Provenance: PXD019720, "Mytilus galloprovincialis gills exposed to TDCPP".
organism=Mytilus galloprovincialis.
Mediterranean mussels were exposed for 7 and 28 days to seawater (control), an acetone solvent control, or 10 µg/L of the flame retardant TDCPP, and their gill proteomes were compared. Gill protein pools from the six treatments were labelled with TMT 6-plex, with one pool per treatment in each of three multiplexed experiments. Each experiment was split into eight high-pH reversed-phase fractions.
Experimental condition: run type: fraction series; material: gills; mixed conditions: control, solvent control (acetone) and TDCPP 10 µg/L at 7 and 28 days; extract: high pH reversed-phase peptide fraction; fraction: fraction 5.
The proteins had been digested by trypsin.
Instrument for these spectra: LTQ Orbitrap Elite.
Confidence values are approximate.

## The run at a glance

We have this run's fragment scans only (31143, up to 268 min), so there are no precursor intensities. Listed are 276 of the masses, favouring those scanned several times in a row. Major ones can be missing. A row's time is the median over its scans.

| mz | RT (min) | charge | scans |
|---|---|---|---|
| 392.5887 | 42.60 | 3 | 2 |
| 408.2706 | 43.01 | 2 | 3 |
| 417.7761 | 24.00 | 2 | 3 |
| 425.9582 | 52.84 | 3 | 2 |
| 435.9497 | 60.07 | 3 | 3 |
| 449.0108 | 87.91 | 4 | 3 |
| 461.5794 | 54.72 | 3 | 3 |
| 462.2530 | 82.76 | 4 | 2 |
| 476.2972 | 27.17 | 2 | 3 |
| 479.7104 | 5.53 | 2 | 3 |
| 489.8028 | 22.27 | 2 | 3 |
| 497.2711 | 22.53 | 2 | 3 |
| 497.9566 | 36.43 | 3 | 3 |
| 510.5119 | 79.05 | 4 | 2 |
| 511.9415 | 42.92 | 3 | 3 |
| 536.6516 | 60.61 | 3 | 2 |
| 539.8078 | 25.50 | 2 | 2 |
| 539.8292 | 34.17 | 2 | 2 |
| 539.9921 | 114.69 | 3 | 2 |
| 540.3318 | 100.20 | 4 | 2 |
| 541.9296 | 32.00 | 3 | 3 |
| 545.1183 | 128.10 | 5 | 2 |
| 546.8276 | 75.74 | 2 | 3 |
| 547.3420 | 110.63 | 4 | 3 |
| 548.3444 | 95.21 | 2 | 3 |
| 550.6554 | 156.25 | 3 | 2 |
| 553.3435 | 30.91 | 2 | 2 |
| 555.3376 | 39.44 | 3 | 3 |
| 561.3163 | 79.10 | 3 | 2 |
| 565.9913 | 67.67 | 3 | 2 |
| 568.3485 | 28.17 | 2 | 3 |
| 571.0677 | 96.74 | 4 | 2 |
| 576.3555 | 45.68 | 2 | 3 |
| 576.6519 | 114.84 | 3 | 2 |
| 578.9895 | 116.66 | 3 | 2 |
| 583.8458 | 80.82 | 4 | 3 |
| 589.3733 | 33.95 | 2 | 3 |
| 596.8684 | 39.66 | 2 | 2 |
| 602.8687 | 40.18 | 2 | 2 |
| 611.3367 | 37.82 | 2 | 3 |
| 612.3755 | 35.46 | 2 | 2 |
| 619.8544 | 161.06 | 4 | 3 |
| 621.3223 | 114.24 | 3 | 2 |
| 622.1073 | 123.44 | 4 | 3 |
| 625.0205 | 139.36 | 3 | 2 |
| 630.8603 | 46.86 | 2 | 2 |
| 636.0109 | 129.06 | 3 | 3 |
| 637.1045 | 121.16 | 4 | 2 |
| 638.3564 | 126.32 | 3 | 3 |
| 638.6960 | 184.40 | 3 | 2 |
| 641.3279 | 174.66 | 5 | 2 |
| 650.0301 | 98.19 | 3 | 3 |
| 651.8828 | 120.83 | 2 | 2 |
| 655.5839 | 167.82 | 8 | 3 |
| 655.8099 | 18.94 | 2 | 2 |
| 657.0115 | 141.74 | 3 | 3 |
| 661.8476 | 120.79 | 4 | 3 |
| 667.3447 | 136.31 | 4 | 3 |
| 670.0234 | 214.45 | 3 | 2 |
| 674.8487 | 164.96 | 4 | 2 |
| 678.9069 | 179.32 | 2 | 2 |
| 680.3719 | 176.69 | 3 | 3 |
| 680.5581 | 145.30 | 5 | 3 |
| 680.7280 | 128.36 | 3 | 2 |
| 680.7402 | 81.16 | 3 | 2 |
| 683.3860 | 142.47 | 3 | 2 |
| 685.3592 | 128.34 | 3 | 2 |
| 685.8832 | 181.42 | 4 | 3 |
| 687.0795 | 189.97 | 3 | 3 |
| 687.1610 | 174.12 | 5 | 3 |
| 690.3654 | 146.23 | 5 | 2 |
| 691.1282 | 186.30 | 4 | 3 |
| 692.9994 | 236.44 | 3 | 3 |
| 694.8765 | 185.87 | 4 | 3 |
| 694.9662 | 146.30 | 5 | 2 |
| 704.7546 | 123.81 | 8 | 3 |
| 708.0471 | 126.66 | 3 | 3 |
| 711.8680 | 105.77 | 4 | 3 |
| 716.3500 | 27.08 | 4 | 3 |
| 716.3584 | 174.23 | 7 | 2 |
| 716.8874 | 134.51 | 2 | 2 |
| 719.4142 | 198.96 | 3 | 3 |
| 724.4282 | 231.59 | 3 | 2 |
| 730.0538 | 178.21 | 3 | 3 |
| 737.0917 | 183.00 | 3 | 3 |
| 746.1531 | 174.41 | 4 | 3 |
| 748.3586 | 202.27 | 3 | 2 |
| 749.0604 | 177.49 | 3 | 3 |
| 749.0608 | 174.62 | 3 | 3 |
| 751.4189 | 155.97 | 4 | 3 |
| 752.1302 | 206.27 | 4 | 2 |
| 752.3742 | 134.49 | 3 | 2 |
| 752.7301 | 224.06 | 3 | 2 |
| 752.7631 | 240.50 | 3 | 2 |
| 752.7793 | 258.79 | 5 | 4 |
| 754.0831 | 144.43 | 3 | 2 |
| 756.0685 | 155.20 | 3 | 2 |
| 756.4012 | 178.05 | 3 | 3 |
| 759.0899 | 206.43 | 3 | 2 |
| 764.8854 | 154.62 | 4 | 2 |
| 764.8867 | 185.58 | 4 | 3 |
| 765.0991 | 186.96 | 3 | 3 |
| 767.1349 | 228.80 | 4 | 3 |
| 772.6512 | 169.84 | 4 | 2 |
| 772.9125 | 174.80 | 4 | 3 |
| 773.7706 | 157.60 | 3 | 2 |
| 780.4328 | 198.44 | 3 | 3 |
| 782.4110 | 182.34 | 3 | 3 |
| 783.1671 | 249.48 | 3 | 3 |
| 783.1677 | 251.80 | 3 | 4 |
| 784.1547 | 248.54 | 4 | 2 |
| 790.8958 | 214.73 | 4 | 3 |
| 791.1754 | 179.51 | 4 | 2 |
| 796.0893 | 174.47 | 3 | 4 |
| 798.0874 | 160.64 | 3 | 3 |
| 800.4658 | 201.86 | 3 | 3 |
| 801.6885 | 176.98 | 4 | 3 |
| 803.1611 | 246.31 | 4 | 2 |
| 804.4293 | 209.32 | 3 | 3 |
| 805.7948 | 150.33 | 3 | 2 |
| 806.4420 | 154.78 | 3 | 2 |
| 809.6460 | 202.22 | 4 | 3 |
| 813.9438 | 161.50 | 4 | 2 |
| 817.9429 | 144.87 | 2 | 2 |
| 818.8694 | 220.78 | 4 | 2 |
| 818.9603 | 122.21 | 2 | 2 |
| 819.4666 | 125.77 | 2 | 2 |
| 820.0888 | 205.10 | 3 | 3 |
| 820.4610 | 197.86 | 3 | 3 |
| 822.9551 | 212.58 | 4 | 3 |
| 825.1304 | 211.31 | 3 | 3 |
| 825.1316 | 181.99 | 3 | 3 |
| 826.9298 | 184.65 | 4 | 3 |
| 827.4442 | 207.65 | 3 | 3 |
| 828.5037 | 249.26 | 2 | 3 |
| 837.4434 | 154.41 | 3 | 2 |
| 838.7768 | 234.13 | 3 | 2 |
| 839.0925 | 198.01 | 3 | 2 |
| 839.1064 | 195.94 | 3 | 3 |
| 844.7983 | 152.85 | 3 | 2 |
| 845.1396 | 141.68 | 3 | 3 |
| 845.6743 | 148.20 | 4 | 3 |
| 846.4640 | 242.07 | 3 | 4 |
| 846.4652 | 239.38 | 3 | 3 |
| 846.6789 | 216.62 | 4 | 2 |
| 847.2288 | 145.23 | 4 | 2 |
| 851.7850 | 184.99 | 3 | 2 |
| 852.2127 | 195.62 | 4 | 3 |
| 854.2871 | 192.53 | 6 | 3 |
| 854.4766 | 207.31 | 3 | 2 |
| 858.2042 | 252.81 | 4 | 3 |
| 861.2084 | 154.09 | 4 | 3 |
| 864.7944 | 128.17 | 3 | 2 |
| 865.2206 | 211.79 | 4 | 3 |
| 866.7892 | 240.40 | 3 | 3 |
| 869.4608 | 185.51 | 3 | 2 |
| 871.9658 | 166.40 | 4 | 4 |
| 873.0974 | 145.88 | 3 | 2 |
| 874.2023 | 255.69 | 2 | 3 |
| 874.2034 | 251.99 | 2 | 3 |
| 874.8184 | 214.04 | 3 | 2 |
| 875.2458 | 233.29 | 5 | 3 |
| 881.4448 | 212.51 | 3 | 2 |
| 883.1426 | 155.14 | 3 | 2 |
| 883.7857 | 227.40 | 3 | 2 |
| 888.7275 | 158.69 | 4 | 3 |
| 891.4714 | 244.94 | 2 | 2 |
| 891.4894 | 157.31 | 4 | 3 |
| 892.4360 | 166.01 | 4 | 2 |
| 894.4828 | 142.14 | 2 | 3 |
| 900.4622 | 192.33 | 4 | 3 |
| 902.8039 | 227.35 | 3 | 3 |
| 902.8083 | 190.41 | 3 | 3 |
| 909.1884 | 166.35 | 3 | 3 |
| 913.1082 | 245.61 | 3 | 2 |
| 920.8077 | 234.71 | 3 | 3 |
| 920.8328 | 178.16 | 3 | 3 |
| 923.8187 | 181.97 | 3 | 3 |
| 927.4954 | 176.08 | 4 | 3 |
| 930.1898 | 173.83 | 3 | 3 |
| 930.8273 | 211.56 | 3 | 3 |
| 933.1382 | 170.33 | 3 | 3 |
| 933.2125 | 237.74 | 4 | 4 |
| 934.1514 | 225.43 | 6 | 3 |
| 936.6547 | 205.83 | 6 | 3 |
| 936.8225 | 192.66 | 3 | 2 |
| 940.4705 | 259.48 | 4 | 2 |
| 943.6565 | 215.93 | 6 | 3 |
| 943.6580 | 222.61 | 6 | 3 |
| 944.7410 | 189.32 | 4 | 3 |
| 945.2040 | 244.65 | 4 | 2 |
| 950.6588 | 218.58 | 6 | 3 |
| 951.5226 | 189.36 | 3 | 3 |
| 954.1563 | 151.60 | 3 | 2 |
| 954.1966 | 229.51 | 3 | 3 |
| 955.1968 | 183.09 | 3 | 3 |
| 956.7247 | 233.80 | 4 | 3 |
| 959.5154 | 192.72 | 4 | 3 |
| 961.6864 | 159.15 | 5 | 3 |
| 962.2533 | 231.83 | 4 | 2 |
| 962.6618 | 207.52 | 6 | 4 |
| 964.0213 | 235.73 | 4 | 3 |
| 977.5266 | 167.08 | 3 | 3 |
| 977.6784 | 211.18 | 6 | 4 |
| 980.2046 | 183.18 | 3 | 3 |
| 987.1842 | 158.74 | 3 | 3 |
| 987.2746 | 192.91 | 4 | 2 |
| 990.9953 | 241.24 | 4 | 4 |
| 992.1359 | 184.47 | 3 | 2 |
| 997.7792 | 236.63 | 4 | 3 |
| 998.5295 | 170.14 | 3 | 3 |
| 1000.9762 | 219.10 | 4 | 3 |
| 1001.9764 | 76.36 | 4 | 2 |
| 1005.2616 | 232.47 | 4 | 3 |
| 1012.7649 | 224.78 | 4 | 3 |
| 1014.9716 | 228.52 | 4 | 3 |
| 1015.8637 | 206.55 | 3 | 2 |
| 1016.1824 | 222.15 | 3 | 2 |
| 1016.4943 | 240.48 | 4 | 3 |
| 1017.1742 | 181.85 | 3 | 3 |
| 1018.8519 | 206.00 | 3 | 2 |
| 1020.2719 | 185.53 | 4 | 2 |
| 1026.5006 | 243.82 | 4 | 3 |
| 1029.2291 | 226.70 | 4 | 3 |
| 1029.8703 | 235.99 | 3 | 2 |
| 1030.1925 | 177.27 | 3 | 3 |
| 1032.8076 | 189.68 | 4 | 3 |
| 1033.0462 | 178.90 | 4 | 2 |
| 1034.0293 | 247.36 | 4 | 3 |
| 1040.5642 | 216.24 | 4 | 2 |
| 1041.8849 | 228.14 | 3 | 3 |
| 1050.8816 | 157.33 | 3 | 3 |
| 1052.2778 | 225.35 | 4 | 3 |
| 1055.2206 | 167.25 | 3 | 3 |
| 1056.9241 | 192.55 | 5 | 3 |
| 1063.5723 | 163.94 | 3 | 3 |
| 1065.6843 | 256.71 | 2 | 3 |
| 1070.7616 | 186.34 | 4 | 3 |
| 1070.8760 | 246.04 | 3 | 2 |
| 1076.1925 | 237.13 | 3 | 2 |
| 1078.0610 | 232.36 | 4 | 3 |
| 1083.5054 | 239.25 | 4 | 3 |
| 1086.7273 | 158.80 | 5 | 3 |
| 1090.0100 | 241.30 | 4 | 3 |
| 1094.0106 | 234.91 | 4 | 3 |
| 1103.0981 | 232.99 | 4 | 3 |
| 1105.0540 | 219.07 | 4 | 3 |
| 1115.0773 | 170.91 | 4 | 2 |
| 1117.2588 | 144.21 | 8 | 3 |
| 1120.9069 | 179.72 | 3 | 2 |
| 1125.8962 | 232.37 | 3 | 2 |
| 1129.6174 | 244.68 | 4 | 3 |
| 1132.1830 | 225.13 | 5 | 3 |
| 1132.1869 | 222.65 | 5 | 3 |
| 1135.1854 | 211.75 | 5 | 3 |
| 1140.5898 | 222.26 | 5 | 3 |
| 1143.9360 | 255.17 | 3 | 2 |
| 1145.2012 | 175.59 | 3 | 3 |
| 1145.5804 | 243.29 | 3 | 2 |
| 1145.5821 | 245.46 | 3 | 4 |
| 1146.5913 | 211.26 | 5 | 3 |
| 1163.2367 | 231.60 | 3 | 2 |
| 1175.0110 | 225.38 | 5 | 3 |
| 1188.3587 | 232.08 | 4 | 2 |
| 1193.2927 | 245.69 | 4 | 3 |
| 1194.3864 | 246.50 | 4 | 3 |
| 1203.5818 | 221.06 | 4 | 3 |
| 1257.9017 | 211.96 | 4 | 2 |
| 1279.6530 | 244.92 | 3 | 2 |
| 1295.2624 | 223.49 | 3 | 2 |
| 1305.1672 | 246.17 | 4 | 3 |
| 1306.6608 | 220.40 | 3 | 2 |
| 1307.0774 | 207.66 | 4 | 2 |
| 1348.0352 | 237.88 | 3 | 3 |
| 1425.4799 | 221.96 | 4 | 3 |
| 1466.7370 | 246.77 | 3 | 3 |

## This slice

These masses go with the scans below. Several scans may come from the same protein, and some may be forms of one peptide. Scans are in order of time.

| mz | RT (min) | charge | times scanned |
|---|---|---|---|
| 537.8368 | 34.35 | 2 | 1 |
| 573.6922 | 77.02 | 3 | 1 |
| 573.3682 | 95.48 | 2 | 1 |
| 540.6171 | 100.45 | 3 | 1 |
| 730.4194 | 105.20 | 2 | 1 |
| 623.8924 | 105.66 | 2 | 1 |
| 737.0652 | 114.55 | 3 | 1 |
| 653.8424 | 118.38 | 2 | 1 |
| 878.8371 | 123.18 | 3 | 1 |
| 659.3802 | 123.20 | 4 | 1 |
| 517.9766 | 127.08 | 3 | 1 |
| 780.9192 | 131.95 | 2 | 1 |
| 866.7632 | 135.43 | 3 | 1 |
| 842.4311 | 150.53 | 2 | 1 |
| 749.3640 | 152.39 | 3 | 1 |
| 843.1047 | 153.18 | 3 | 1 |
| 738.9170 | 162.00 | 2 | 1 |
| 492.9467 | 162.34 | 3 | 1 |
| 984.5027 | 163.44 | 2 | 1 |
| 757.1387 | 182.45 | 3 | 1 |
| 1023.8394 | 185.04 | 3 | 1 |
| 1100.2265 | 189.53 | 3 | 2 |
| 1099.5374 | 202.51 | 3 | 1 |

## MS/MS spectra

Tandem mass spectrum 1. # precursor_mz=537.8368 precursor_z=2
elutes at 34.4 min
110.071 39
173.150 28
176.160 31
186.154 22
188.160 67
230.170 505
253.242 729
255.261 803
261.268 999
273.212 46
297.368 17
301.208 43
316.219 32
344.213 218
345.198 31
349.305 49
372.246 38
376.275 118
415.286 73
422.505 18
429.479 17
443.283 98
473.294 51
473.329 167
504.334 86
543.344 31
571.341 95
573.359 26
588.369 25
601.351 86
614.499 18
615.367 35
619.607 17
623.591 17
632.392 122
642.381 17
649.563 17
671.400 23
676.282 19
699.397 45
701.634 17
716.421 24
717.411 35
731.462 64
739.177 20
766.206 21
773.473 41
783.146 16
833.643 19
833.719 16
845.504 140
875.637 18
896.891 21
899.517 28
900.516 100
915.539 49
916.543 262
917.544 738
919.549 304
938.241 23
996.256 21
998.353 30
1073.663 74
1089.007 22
Candidates, best first: no confident match

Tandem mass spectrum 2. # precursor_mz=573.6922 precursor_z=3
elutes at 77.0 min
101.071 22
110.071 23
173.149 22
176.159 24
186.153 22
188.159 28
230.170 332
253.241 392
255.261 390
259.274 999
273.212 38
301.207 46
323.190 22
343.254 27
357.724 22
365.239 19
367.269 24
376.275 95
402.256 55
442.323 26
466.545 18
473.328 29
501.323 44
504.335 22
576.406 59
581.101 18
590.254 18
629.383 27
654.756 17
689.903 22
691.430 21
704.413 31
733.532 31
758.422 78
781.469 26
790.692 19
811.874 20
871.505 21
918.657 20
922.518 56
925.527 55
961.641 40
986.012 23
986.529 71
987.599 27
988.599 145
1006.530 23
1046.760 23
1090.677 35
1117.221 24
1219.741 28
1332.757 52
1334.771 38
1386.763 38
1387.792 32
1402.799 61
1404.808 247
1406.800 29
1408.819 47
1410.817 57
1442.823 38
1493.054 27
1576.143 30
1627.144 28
Candidates, best first:
1. [TMT6plex]-ATVQEIDK[TMT6plex]K[TMT6plex] [0.90]
Ion assignments:
ion	m/z
immonium Q	101.071
tag ion	230.170
a_1	273.212
b_1	301.207
y_2^2	367.269
y_1	376.275
b_2	402.256
a_3	473.328
b_3	501.323
b_4	629.383
y_2	733.532
b_5	758.422
b_6	871.505
y_4	961.641
b_7	986.529
y_5	1090.677

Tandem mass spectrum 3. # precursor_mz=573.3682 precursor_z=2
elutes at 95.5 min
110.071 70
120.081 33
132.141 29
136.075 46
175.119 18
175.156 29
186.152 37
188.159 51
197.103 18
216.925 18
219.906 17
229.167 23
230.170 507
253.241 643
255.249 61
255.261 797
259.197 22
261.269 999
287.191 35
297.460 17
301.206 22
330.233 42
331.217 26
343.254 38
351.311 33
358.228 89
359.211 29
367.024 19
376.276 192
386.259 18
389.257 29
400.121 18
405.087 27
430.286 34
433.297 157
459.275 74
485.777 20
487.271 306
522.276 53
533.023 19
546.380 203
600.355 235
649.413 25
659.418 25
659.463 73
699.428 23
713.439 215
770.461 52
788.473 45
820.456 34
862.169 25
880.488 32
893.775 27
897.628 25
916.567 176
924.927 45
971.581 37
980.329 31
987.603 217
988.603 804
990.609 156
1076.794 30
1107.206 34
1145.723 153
Candidates, best first:
1. [TMT6plex]-GAEILGK[TMT6plex] [0.40]
2. [TMT6plex]-GAELLGK[TMT6plex] [0.40]
Ion assignments under the best match:
ion	m/z
tag ion	230.170
a_1	259.197
b_1	287.191
y_4^2	330.233
b_2	358.228
y_1	376.276
y_2	433.297
a_3	459.275
b_3	487.271
y_3	546.380
b_4	600.355
y_4	659.463
b_5	713.439
b_6	770.461
precursor	1145.723

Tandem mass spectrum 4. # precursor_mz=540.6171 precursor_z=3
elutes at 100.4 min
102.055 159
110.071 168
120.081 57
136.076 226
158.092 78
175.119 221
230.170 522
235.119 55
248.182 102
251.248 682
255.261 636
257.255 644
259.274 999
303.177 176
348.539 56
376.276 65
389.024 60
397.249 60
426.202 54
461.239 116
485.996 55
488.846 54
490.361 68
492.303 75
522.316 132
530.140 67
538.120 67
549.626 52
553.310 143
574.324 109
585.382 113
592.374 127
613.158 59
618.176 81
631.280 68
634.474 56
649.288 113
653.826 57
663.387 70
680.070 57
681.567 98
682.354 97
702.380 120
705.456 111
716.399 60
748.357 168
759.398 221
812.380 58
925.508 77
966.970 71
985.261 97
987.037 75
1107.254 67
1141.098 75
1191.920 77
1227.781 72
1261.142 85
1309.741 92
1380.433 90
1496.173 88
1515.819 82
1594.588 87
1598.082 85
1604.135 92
Candidates, best first:
1. [TMT6plex]-AC[Carbamidomethyl]IQGLVSSGDQR [0.99]
Ion assignments:
ion	m/z
y_1-NH3	158.092
y_1	175.119
tag ion	230.170
y_2	303.177
b_2	461.239
b_3	574.324
y_6-H2O	631.280
y_6	649.288
b_4	702.380
y_7	748.357
b_5	759.398

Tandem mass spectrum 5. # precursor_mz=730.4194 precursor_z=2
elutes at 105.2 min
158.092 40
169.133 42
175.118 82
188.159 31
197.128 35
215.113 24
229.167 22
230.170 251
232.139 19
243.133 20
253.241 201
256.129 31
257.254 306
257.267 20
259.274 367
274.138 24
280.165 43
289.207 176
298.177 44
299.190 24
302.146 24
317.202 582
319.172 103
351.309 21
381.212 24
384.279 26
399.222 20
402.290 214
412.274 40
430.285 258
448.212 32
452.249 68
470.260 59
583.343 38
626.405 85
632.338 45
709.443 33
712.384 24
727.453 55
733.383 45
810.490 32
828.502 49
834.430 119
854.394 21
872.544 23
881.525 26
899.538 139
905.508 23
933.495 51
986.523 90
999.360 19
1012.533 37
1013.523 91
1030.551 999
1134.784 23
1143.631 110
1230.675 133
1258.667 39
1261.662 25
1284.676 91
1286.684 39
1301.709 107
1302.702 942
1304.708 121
Candidates, best first:
1. [TMT6plex]-SIPVTTAIESGR [0.99]
Ion assignments:
ion	m/z
y_1-NH3	158.092
int PV-CO	169.133
y_1	175.118
int PV	197.128
y_2-NH3	215.113
tag ion	230.170
y_2	232.139
int IE	243.133
int TTA-H2O	256.129
int TTA	274.138
int PVT-H2O	280.165
a_1	289.207
int PVT	298.177
y_3-NH3	302.146
b_1	317.202
y_3	319.172
int PVTT	399.222
a_2	402.290
b_2-H2O	412.274
b_2	430.285
y_4	448.212
int PVTTA	470.260
int PVTTAI	583.343
b_4	626.405
y_6	632.338
b_5-H2O	709.443
b_5	727.453
y_7	733.383
b_6-H2O	810.490
b_6	828.502
y_8	834.430
b_7-H2O	881.525
b_7	899.538
y_9	933.495
y_10-H2O	1012.533
y_10-NH3	1013.523
y_10	1030.551
y_11	1143.631

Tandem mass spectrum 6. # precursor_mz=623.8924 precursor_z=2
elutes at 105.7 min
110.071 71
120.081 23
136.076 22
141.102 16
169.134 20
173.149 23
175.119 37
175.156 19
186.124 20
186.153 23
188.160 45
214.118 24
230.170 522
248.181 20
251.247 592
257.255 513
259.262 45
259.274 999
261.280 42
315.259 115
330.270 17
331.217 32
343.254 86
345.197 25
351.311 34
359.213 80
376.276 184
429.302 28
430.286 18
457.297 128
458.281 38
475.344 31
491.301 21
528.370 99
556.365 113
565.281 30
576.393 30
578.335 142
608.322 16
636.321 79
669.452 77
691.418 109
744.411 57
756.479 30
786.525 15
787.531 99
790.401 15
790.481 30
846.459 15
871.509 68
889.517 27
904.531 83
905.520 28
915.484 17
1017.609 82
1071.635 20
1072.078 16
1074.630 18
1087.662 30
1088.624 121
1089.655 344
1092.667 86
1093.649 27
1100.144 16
Candidates, best first:
1. [TMT6plex]-INVISDK[TMT6plex] [0.98]
Ion assignments:
ion	m/z
tag ion	230.170
a_1	315.259
b_1	343.254
y_1	376.276
a_2	429.302
b_2	457.297
y_2	491.301
a_3	528.370
b_3	556.365
y_3	578.335
b_4	669.452
y_4	691.418
b_5	756.479
y_5	790.481
b_6	871.509
y_6	904.531

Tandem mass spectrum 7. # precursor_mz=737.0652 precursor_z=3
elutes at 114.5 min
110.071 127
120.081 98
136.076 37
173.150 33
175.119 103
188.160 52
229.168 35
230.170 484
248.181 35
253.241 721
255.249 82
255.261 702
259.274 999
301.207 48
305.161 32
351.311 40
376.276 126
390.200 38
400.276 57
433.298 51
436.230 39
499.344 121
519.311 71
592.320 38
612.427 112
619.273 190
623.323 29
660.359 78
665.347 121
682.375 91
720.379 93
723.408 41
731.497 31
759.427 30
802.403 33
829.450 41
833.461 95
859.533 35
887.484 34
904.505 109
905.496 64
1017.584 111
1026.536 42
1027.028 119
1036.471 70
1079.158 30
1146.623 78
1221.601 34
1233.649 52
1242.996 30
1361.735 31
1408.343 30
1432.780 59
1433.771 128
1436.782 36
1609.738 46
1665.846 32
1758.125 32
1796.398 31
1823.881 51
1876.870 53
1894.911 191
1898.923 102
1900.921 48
Candidates, best first:
1. [TMT6plex]-C[Carbamidomethyl]NDK[TMT6plex]SELAIQGVNFR [0.99]
Ion assignments:
ion	m/z
immonium F	120.081
y_1	175.119
tag ion	230.170
y_2-NH3	305.161
b_1	390.200
y_3	436.230
y_5	592.320
b_3	619.273
y_6	720.379
y_7	833.461
b_12^2	887.484
y_8	904.505
y_9	1017.584
y_10	1146.623
y_11	1233.649

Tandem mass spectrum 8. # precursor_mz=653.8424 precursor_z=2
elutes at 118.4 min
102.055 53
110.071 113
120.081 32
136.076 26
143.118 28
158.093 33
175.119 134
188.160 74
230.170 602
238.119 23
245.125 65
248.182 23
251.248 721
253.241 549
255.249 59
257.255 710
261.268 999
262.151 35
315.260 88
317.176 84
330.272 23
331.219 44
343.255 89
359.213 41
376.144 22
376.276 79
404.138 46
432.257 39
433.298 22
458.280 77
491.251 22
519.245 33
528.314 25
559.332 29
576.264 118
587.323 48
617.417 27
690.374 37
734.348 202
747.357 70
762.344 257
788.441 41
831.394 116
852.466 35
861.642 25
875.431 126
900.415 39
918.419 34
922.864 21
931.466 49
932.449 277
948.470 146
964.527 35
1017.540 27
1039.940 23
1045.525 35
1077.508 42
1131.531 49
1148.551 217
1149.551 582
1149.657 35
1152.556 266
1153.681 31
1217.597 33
Candidates, best first:
1. [TMT6plex]-EC[Carbamidomethyl]GWLGISR [0.99]
Ion assignments:
ion	m/z
immonium E	102.055
y_1-NH3	158.093
y_1	175.119
tag ion	230.170
y_2-NH3	245.125
y_2	262.151
a_1	331.219
b_1	359.213
y_4	432.257
a_2	491.251
b_2	519.245
y_5-NH3	528.314
b_3	576.264
a_4	734.348
b_4	762.344
y_7	788.441
b_5	875.431
b_6	932.449
y_8	948.470
a_7	1017.540
b_7	1045.525

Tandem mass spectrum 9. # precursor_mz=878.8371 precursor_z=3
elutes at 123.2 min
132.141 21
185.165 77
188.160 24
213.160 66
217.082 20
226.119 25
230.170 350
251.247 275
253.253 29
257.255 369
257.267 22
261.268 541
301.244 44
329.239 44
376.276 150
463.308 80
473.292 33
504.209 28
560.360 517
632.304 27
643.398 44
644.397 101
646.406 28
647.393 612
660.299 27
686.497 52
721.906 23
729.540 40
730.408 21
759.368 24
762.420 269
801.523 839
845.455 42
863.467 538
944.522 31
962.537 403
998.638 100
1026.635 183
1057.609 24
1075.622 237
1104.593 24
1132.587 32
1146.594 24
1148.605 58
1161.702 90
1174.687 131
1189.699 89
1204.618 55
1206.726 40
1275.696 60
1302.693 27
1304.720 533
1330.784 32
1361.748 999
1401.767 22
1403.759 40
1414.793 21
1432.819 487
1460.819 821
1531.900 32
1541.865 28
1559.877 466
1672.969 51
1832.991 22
Candidates, best first:
1. [TMT6plex]-VK[TMT6plex]DPQYDGVVIVTDSPSK[TMT6plex] [0.99]
Ion assignments:
ion	m/z
int VI-CO	185.165
int VI	213.160
int TD	217.082
int PQ	226.119
tag ion	230.170
a_1	301.244
b_1	329.239
y_1	376.276
y_2	463.308
int K[TMT6plex]D	473.292
int DPQY	504.209
y_3	560.360
y_4	647.393
int PQYDGV	660.299
b_2	686.497
b_9-H2O^2	721.906
y_5	762.420
b_3	801.523
y_6-H2O	845.455
y_6	863.467
y_7-H2O	944.522
y_7	962.537
a_5	998.638
b_5	1026.635
y_8-H2O	1057.609
y_8	1075.622
a_6	1161.702
y_9	1174.687
b_6	1189.699
b_7	1304.720
y_11	1330.784
b_8	1361.748
a_9	1432.819
b_9	1460.819
b_10-H2O	1541.865
b_10	1559.877
b_11	1672.969

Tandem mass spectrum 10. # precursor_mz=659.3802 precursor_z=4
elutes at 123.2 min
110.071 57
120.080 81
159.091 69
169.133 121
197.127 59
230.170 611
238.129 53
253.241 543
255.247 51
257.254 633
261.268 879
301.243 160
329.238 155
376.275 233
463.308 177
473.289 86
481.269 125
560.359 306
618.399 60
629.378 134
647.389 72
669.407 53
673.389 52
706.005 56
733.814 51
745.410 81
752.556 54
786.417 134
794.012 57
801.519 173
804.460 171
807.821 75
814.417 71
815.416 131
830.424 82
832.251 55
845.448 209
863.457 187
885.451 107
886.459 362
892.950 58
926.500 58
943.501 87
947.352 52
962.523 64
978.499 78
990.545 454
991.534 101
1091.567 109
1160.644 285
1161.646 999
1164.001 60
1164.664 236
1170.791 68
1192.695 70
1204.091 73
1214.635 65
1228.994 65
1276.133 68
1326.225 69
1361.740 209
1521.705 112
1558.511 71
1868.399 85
Same neutral mass as scan 9, in a different charge state and at about the same time. Shared peaks include scan 9's b_3, b_8, y_1, y_2, y_3, y_4, y_6 and y_7.
Candidates, best first:
1. [TMT6plex]-VK[TMT6plex]DPQYDGVVIVTDSPSK[TMT6plex] [0.99]
Ion assignments:
ion	m/z
tag ion	230.170
a_1	301.243
b_1	329.238
y_1	376.275
y_2	463.308
y_3	560.359
y_4-H2O	629.378
y_4	647.389
b_3	801.519
y_6-H2O	845.448
y_6	863.457
y_7	962.523
b_8	1361.740

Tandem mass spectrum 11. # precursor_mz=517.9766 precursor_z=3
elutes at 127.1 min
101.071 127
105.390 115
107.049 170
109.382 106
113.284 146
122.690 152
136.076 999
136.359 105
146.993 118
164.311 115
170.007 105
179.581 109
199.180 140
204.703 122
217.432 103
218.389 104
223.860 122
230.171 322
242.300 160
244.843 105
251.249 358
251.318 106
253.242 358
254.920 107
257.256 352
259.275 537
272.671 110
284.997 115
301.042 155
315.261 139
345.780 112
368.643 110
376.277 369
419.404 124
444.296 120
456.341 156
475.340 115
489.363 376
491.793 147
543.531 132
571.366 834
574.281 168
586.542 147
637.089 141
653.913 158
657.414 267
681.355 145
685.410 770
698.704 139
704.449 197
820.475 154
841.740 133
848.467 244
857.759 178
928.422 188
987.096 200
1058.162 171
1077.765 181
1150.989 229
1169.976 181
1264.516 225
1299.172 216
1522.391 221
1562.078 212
Candidates, best first:
1. [TMT6plex]-IIDNYSQLK[TMT6plex] [0.99]
Ion assignments:
ion	m/z
immonium Q	101.071
immonium Y	136.076
tag ion	230.171
a_1	315.261
y_1	376.277
b_2	456.341
y_2	489.363
b_3	571.366
a_4	657.414
b_4	685.410
y_4	704.449
a_5	820.475
b_5	848.467

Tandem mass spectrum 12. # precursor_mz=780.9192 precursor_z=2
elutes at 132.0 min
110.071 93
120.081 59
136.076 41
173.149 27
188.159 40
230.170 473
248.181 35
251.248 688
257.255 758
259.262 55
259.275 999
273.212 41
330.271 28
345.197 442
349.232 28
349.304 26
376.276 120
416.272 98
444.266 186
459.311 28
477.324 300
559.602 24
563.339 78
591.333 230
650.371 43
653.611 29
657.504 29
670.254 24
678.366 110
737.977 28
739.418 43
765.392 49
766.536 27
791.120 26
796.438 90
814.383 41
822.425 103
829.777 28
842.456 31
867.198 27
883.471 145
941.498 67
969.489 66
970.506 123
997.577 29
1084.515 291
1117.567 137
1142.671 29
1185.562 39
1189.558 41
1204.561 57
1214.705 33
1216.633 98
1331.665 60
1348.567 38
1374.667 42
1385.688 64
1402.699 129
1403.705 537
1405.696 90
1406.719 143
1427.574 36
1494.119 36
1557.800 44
Candidates, best first:
1. [TMT6plex]-DVFSSGFDTK[TMT6plex] [0.99]
Ion assignments:
ion	m/z
immonium F	120.081
tag ion	230.170
b_1	345.197
y_1	376.276
a_2	416.272
b_2	444.266
y_2-H2O	459.311
y_2	477.324
a_3	563.339
b_3	591.333
a_4	650.371
b_4	678.366
y_4	739.418
b_5	765.392
y_5	796.438
b_6	822.425
y_6	883.471
a_7	941.498
b_7	969.489
y_7	970.506
b_8	1084.515
y_8	1117.567
b_9	1185.562
y_9	1216.633

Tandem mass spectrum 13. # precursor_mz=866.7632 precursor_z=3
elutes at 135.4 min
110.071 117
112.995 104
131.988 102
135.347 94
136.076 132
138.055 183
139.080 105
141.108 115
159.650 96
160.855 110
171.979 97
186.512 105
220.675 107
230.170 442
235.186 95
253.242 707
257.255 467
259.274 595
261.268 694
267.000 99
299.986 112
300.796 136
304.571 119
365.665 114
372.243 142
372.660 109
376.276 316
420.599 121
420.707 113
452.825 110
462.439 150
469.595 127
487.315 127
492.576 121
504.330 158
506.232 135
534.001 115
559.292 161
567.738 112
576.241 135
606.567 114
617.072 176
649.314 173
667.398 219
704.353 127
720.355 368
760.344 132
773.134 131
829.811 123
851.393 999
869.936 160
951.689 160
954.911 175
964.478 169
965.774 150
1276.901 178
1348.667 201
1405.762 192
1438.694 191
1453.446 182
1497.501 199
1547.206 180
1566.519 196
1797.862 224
Candidates, best first:
1. [TMT6plex]-TAC[Carbamidomethyl]SAMITQGAN[Deamidated]GQFYYQK[TMT6plex] [0.75]
Ion assignments:
ion	m/z
immonium Y	136.076
tag ion	230.170
y_1	376.276
y_2-NH3	487.315
y_2	504.330
b_4	649.314
y_3	667.398
b_5	720.355
b_6	851.393
b_7	964.478
y_9	1348.667

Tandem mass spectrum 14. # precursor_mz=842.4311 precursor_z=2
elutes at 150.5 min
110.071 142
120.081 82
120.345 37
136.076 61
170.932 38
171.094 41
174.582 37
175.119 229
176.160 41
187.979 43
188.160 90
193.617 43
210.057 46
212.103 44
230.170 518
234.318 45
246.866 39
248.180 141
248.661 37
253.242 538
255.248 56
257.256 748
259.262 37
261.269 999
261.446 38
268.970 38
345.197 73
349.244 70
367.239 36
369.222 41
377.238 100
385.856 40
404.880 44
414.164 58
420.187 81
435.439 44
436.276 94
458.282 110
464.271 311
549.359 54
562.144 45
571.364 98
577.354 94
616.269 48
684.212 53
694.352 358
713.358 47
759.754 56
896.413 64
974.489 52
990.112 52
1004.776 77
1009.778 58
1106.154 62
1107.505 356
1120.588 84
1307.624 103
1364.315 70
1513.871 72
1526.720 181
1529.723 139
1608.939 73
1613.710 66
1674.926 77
Candidates, best first:
1. [TMT6plex]-FSLPNSDGTVFDR [0.99]
Ion assignments:
ion	m/z
immonium F	120.081
y_1	175.119
tag ion	230.170
a_1	349.244
b_1	377.238
int PNSD	414.164
y_3-NH3	420.187
a_2	436.276
b_2	464.271
a_3	549.359
b_3	577.354
y_6	694.352
y_8	896.413
y_10	1107.505
y_12	1307.624

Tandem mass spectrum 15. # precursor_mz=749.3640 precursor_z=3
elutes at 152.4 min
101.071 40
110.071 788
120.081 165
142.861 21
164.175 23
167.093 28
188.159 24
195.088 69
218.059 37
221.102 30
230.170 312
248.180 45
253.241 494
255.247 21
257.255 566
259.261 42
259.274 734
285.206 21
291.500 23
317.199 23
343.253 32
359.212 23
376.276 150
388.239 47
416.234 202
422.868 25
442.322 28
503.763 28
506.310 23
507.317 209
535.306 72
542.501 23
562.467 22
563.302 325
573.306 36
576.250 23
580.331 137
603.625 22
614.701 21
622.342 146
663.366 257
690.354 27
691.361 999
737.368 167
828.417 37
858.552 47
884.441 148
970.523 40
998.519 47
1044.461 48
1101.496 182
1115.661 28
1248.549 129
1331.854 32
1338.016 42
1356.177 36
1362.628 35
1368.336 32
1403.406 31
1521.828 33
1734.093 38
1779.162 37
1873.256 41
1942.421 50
Candidates, best first:
1. [TMT6plex]-GEFQHGLFGC[Carbamidomethyl]FDDMK[TMT6plex] [0.99]
Ion assignments:
ion	m/z
immonium Q	101.071
immonium H	110.071
immonium F	120.081
int HG-CO	167.093
int HG	195.088
int GC[Carbamidomethyl]	218.059
tag ion	230.170
y_1	376.276
a_2	388.239
b_2	416.234
y_2	507.317
a_3	535.306
b_3	563.302
b_8^2	573.306
y_3	622.342
a_4	663.366
b_4	691.361
y_4	737.368
b_5	828.417
y_5	884.441
a_7	970.523
b_7	998.519
y_6	1044.461
y_7	1101.496
y_8	1248.549
b_10	1362.628

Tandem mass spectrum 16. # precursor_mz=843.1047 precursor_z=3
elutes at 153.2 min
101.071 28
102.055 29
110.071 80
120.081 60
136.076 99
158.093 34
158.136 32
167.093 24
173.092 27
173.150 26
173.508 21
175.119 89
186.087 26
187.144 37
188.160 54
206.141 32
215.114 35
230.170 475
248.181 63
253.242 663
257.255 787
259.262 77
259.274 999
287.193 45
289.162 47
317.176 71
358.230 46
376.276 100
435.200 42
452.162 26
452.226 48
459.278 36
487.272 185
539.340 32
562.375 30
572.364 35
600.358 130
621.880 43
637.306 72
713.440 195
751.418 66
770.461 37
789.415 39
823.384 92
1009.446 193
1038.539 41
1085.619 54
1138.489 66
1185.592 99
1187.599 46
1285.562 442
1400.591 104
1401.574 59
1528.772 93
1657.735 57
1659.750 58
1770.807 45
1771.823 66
Candidates, best first:
1. [TMT6plex]-GAEILGK[TMT6plex]DFEGEWGQYGGR [0.99]
Ion assignments:
ion	m/z
immonium Q	101.071
immonium E	102.055
immonium F	120.081
immonium Y	136.076
y_1-NH3	158.093
y_1	175.119
y_2-NH3	215.114
tag ion	230.170
b_1	287.193
y_3	289.162
b_2	358.230
y_4-NH3	435.200
y_4	452.226
a_3	459.278
b_3	487.272
a_4	572.364
b_4	600.358
b_8^2	621.880
y_6	637.306
b_5	713.440
b_10-NH3^2	751.418
b_6	770.461
y_7	823.384
y_9	1009.446
b_15^2	1038.539
y_10	1138.489
y_11	1285.562
y_12	1400.591

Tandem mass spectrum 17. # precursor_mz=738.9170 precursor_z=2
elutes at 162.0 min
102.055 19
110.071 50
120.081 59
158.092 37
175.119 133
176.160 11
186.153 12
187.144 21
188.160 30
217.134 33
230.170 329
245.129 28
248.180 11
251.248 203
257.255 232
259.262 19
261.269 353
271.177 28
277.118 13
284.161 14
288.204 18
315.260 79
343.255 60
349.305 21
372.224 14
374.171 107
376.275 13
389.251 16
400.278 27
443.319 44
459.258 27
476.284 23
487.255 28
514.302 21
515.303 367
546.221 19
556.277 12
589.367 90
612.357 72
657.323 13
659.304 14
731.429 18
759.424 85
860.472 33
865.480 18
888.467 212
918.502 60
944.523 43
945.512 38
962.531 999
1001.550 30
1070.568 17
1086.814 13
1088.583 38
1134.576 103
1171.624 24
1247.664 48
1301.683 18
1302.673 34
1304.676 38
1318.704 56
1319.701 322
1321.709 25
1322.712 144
Candidates, best first:
1. [TMT6plex]-IGDPFEISTLR [0.99]
Ion assignments:
ion	m/z
immonium E	102.055
immonium F	120.081
y_1-NH3	158.092
y_1	175.119
int PF-CO	217.134
tag ion	230.170
int PF	245.129
y_2-NH3	271.177
int FE	277.118
y_2	288.204
a_1	315.260
b_1	343.255
y_3-NH3	372.224
int PFE	374.171
y_3	389.251
b_2	400.278
y_4-NH3	459.258
y_4	476.284
int PFEI	487.255
b_3	515.303
y_5	589.367
b_4	612.357
a_5	731.429
b_5	759.424
a_6	860.472
y_7	865.480
b_6	888.467
y_8-H2O	944.523
y_8-NH3	945.512
y_8	962.531
b_7	1001.550
b_8-H2O	1070.568
b_8	1088.583
y_10	1134.576
b_9-H2O	1171.624

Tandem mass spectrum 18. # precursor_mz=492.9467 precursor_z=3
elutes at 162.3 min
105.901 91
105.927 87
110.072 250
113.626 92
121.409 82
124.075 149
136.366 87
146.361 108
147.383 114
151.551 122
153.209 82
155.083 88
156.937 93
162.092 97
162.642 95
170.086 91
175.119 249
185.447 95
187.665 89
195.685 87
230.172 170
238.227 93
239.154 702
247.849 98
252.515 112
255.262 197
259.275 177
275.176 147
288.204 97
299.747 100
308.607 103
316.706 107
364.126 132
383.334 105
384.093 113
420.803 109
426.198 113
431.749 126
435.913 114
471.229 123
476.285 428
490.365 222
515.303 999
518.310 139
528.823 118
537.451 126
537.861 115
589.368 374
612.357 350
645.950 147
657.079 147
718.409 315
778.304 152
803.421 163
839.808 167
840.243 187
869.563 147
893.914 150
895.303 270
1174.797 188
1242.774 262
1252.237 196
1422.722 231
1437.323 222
Same neutral mass as scan 17, at another charge and at about the same time. The peaks in common include scan 17's b_3, b_4, y_1, y_2, y_4 and y_5.
Candidates, best first:
1. [TMT6plex]-IGDPFEISTLR [0.99]
Ion assignments:
ion	m/z
y_1	175.119
tag ion	230.172
y_2	288.204
y_4	476.285
b_3	515.303
y_5	589.368
b_4	612.357
y_6	718.409

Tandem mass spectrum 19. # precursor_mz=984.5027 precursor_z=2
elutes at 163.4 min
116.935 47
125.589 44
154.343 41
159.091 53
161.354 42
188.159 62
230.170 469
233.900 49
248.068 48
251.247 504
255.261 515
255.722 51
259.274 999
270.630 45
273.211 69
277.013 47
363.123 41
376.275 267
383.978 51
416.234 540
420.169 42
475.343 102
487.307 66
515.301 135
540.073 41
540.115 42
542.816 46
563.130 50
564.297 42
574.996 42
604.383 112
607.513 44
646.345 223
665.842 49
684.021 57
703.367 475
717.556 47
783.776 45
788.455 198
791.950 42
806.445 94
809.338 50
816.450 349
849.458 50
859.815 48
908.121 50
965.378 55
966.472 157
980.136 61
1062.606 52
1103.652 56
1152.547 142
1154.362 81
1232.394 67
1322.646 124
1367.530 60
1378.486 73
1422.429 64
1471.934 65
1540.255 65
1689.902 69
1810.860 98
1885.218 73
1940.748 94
Candidates, best first:
1. [TMT6plex]-ADVMGIWC[Carbamidomethyl]SDEVK[TMT6plex] [0.99]
Ion assignments:
ion	m/z
immonium W	159.091
tag ion	230.170
a_1	273.211
y_1	376.275
b_2	416.234
y_2	475.343
a_3	487.307
b_3	515.301
y_3	604.383
b_4	646.345
b_5	703.367
a_6	788.455
y_5	806.445
b_6	816.450
y_6	966.472
y_7	1152.547
y_9	1322.646

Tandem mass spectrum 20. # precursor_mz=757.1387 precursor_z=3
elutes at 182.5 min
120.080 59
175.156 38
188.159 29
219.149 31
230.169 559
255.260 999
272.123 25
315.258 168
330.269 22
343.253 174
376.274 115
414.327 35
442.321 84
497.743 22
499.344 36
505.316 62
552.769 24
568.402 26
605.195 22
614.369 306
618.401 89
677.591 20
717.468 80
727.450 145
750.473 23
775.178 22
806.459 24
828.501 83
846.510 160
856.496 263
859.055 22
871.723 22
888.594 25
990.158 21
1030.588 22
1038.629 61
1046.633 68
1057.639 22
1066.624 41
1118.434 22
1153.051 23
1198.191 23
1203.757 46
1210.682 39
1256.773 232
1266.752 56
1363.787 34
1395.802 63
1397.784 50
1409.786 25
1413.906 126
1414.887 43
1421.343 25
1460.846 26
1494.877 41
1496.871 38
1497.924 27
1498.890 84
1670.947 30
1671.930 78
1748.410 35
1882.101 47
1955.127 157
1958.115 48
Candidates, best first: no confident match

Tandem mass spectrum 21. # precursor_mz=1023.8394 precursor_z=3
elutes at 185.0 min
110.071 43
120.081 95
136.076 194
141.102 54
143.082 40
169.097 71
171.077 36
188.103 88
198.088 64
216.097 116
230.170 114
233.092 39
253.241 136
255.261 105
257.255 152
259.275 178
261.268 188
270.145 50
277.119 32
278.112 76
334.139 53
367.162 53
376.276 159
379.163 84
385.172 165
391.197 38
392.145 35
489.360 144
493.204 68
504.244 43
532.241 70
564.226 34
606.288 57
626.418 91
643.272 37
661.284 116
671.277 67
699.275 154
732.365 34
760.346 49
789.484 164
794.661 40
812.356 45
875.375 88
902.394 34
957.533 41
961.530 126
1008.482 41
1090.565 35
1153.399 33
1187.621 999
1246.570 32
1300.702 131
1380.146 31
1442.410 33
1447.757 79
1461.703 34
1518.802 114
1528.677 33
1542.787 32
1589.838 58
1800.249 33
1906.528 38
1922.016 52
Candidates, best first:
1. NTYNLPATDFEVDAAFLPEGDYHIK[TMT6plex] [0.99]
Ion assignments:
ion	m/z
immonium H	110.071
immonium F	120.081
immonium Y	136.076
int PA-CO	141.102
int AA	143.082
int PA	169.097
a_2	188.103
b_2-H2O	198.088
b_2	216.097
tag ion	230.170
int PAT	270.145
int FE	277.119
int YN	278.112
y_1	376.276
b_3	379.163
int PATD	385.172
int YNL	391.197
int DFE	392.145
y_2	489.360
b_4	493.204
int PATDF	532.241
b_5	606.288
y_3	626.418
int PATDFE	661.284
int PEGDYH	699.275
y_4	789.484
y_6	961.530
y_7	1090.565
y_8	1187.621
y_9	1300.702
y_10	1447.757
y_11	1518.802
y_12	1589.838

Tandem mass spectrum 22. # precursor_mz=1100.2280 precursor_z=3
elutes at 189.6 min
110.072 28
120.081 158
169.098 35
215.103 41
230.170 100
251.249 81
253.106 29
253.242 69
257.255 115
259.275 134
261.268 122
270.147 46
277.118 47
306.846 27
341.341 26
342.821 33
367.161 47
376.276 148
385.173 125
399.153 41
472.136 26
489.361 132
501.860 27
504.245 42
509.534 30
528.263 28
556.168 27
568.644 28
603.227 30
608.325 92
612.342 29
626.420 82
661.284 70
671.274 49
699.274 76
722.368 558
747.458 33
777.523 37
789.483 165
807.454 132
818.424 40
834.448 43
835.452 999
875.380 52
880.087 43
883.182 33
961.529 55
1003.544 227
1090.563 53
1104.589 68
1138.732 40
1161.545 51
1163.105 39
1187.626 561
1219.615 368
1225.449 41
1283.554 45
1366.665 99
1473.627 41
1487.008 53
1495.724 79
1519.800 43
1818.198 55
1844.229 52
Relative to scan 21, this peptide measures about 229.17 Da heavier. Shared peaks include that scan's y_1, y_2, y_3, y_4, y_6 and y_8. Moved by the same mass: that scan's b_3 to 608.325, b_4 to 722.368, b_5 to 835.452.
Candidates, best first:
1. [TMT6plex]-NTYNLPATDFEVDAAFLPEGDYHIK[TMT6plex] [0.99]
Ion assignments:
ion	m/z
immonium H	110.072
immonium F	120.081
int PA	169.098
int VD	215.103
tag ion	230.170
int PAT	270.147
int FE	277.118
y_1	376.276
int PATD	385.173
int PEGD	399.153
y_2	489.361
b_3	608.325
y_3	626.420
int PATDFE	661.284
int PEGDYH	699.274
b_4	722.368
y_4	789.483
a_5	807.454
b_5-NH3	818.424
b_5	835.452
y_6	961.529
b_7	1003.544
b_8	1104.589
y_8	1187.626
b_9	1219.615
b_11	1495.724

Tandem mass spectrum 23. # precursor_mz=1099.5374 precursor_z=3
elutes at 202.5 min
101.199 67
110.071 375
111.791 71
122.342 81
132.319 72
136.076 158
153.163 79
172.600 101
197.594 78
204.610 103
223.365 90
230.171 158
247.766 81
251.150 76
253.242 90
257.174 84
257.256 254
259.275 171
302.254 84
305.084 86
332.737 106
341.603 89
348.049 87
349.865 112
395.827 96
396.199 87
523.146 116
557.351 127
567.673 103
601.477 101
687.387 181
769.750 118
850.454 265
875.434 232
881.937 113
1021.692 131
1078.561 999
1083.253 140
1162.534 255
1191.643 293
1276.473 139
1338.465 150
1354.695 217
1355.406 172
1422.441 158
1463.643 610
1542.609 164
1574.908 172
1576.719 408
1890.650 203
Candidates, best first:
1. [TMT6plex]-LQTDYIDLYQTHLWDDATPIEETMR [0.90]
Ion assignments:
ion	m/z
immonium H	110.071
immonium Y	136.076
tag ion	230.171
int HL	251.150
b_4	687.387
b_5	850.454
y_7	875.434
b_7	1078.561
y_10	1162.534
b_8	1191.643
b_9	1354.695
y_12	1463.643
y_13	1576.719

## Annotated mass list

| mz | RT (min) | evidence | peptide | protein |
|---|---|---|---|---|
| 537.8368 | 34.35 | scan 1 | unknown | - |
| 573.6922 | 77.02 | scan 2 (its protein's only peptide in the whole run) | [TMT6plex]-ATVQEIDK[TMT6plex]K[TMT6plex] | CS domain-containing protein (A0A8B6DIV7) (rests on one peptide) |
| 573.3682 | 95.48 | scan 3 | [TMT6plex]-GAEILGK[TMT6plex] (only a guess) | Myosin VI (A0A8B6H0Z6), if the peptide is right |
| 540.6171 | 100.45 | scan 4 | [TMT6plex]-AC[Carbamidomethyl]IQGLVSSGDQR | TNF receptor-associated factor 2 (A0A8B6E7Q3) |
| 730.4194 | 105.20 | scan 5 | [TMT6plex]-SIPVTTAIESGR | Leucyl aminopeptidase (A0A8B6EFR5) |
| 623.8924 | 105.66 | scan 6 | [TMT6plex]-INVISDK[TMT6plex] | Leucyl aminopeptidase (A0A8B6EFR5) |
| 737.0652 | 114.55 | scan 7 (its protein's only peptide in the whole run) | [TMT6plex]-C[Carbamidomethyl]NDK[TMT6plex]SELAIQGVNFR | Lysosome-associated membrane glycoprotein 5 (A0A8B6C5E3) (rests on one peptide) |
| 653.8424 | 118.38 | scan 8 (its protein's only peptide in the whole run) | [TMT6plex]-EC[Carbamidomethyl]GWLGISR | P-type domain-containing protein (A0A8B6FWR7) (rests on one peptide) |
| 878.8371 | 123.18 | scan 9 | [TMT6plex]-VK[TMT6plex]DPQYDGVVIVTDSPSK[TMT6plex] | Leucyl aminopeptidase (A0A8B6EFR5) |
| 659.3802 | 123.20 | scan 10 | [TMT6plex]-VK[TMT6plex]DPQYDGVVIVTDSPSK[TMT6plex] | Leucyl aminopeptidase (A0A8B6EFR5) |
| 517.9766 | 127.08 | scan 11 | [TMT6plex]-IIDNYSQLK[TMT6plex] | Uncharacterized protein (A0A8B6FYG0) |
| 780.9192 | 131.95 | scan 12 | [TMT6plex]-DVFSSGFDTK[TMT6plex] | TNF receptor-associated factor 2 (A0A8B6E7Q3) |
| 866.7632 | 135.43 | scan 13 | [TMT6plex]-TAC[Carbamidomethyl]SAMITQGAN[Deamidated]GQFYYQK[TMT6plex] (uncertain) | Uncharacterized protein (A0A8B6FYG0), if the peptide is right |
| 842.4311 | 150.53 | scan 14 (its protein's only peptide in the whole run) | [TMT6plex]-FSLPNSDGTVFDR | ER membrane protein complex subunit 1 (A0A8B6GS44) (rests on one peptide) |
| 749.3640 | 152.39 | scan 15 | [TMT6plex]-GEFQHGLFGC[Carbamidomethyl]FDDMK[TMT6plex] | a variant or close relative of Uncharacterized protein (A0A8B6DSD9) |
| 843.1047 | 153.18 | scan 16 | [TMT6plex]-GAEILGK[TMT6plex]DFEGEWGQYGGR | Myosin VI (A0A8B6H0Z6) |
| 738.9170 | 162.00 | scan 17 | [TMT6plex]-IGDPFEISTLR | Leucyl aminopeptidase (A0A8B6EFR5) |
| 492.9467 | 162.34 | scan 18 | [TMT6plex]-IGDPFEISTLR | Leucyl aminopeptidase (A0A8B6EFR5) |
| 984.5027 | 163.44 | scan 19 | [TMT6plex]-ADVMGIWC[Carbamidomethyl]SDEVK[TMT6plex] | Leucyl aminopeptidase (A0A8B6EFR5) |
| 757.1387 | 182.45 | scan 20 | unknown | - |
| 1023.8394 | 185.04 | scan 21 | NTYNLPATDFEVDAAFLPEGDYHIK[TMT6plex] | Ganglioside GM2 activator (A0A8B6EEW7) |
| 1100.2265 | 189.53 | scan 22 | [TMT6plex]-NTYNLPATDFEVDAAFLPEGDYHIK[TMT6plex] | Ganglioside GM2 activator (A0A8B6EEW7) |
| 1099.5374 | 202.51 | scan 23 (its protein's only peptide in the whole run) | [TMT6plex]-LQTDYIDLYQTHLWDDATPIEETMR | NADP-dependent oxidoreductase domain-containing protein (A0A8B6GM89) (rests on one peptide) |

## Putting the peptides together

- Scans 4 and 12: 2 peptides of TNF receptor-associated factor 2 (MGAL_10B080022, A0A8B6E7Q3). These scans cover residues 8-17 and 42-54 of its 560 residues.
- Scans 5, 6, 9, 10, 17, 18 and 19: 5 peptides of Leucyl aminopeptidase (MGAL_10B063438, A0A8B6EFR5). These scans cover residues 16-33, 152-164, 168-179, 213-219 and 418-428 of its 518 residues.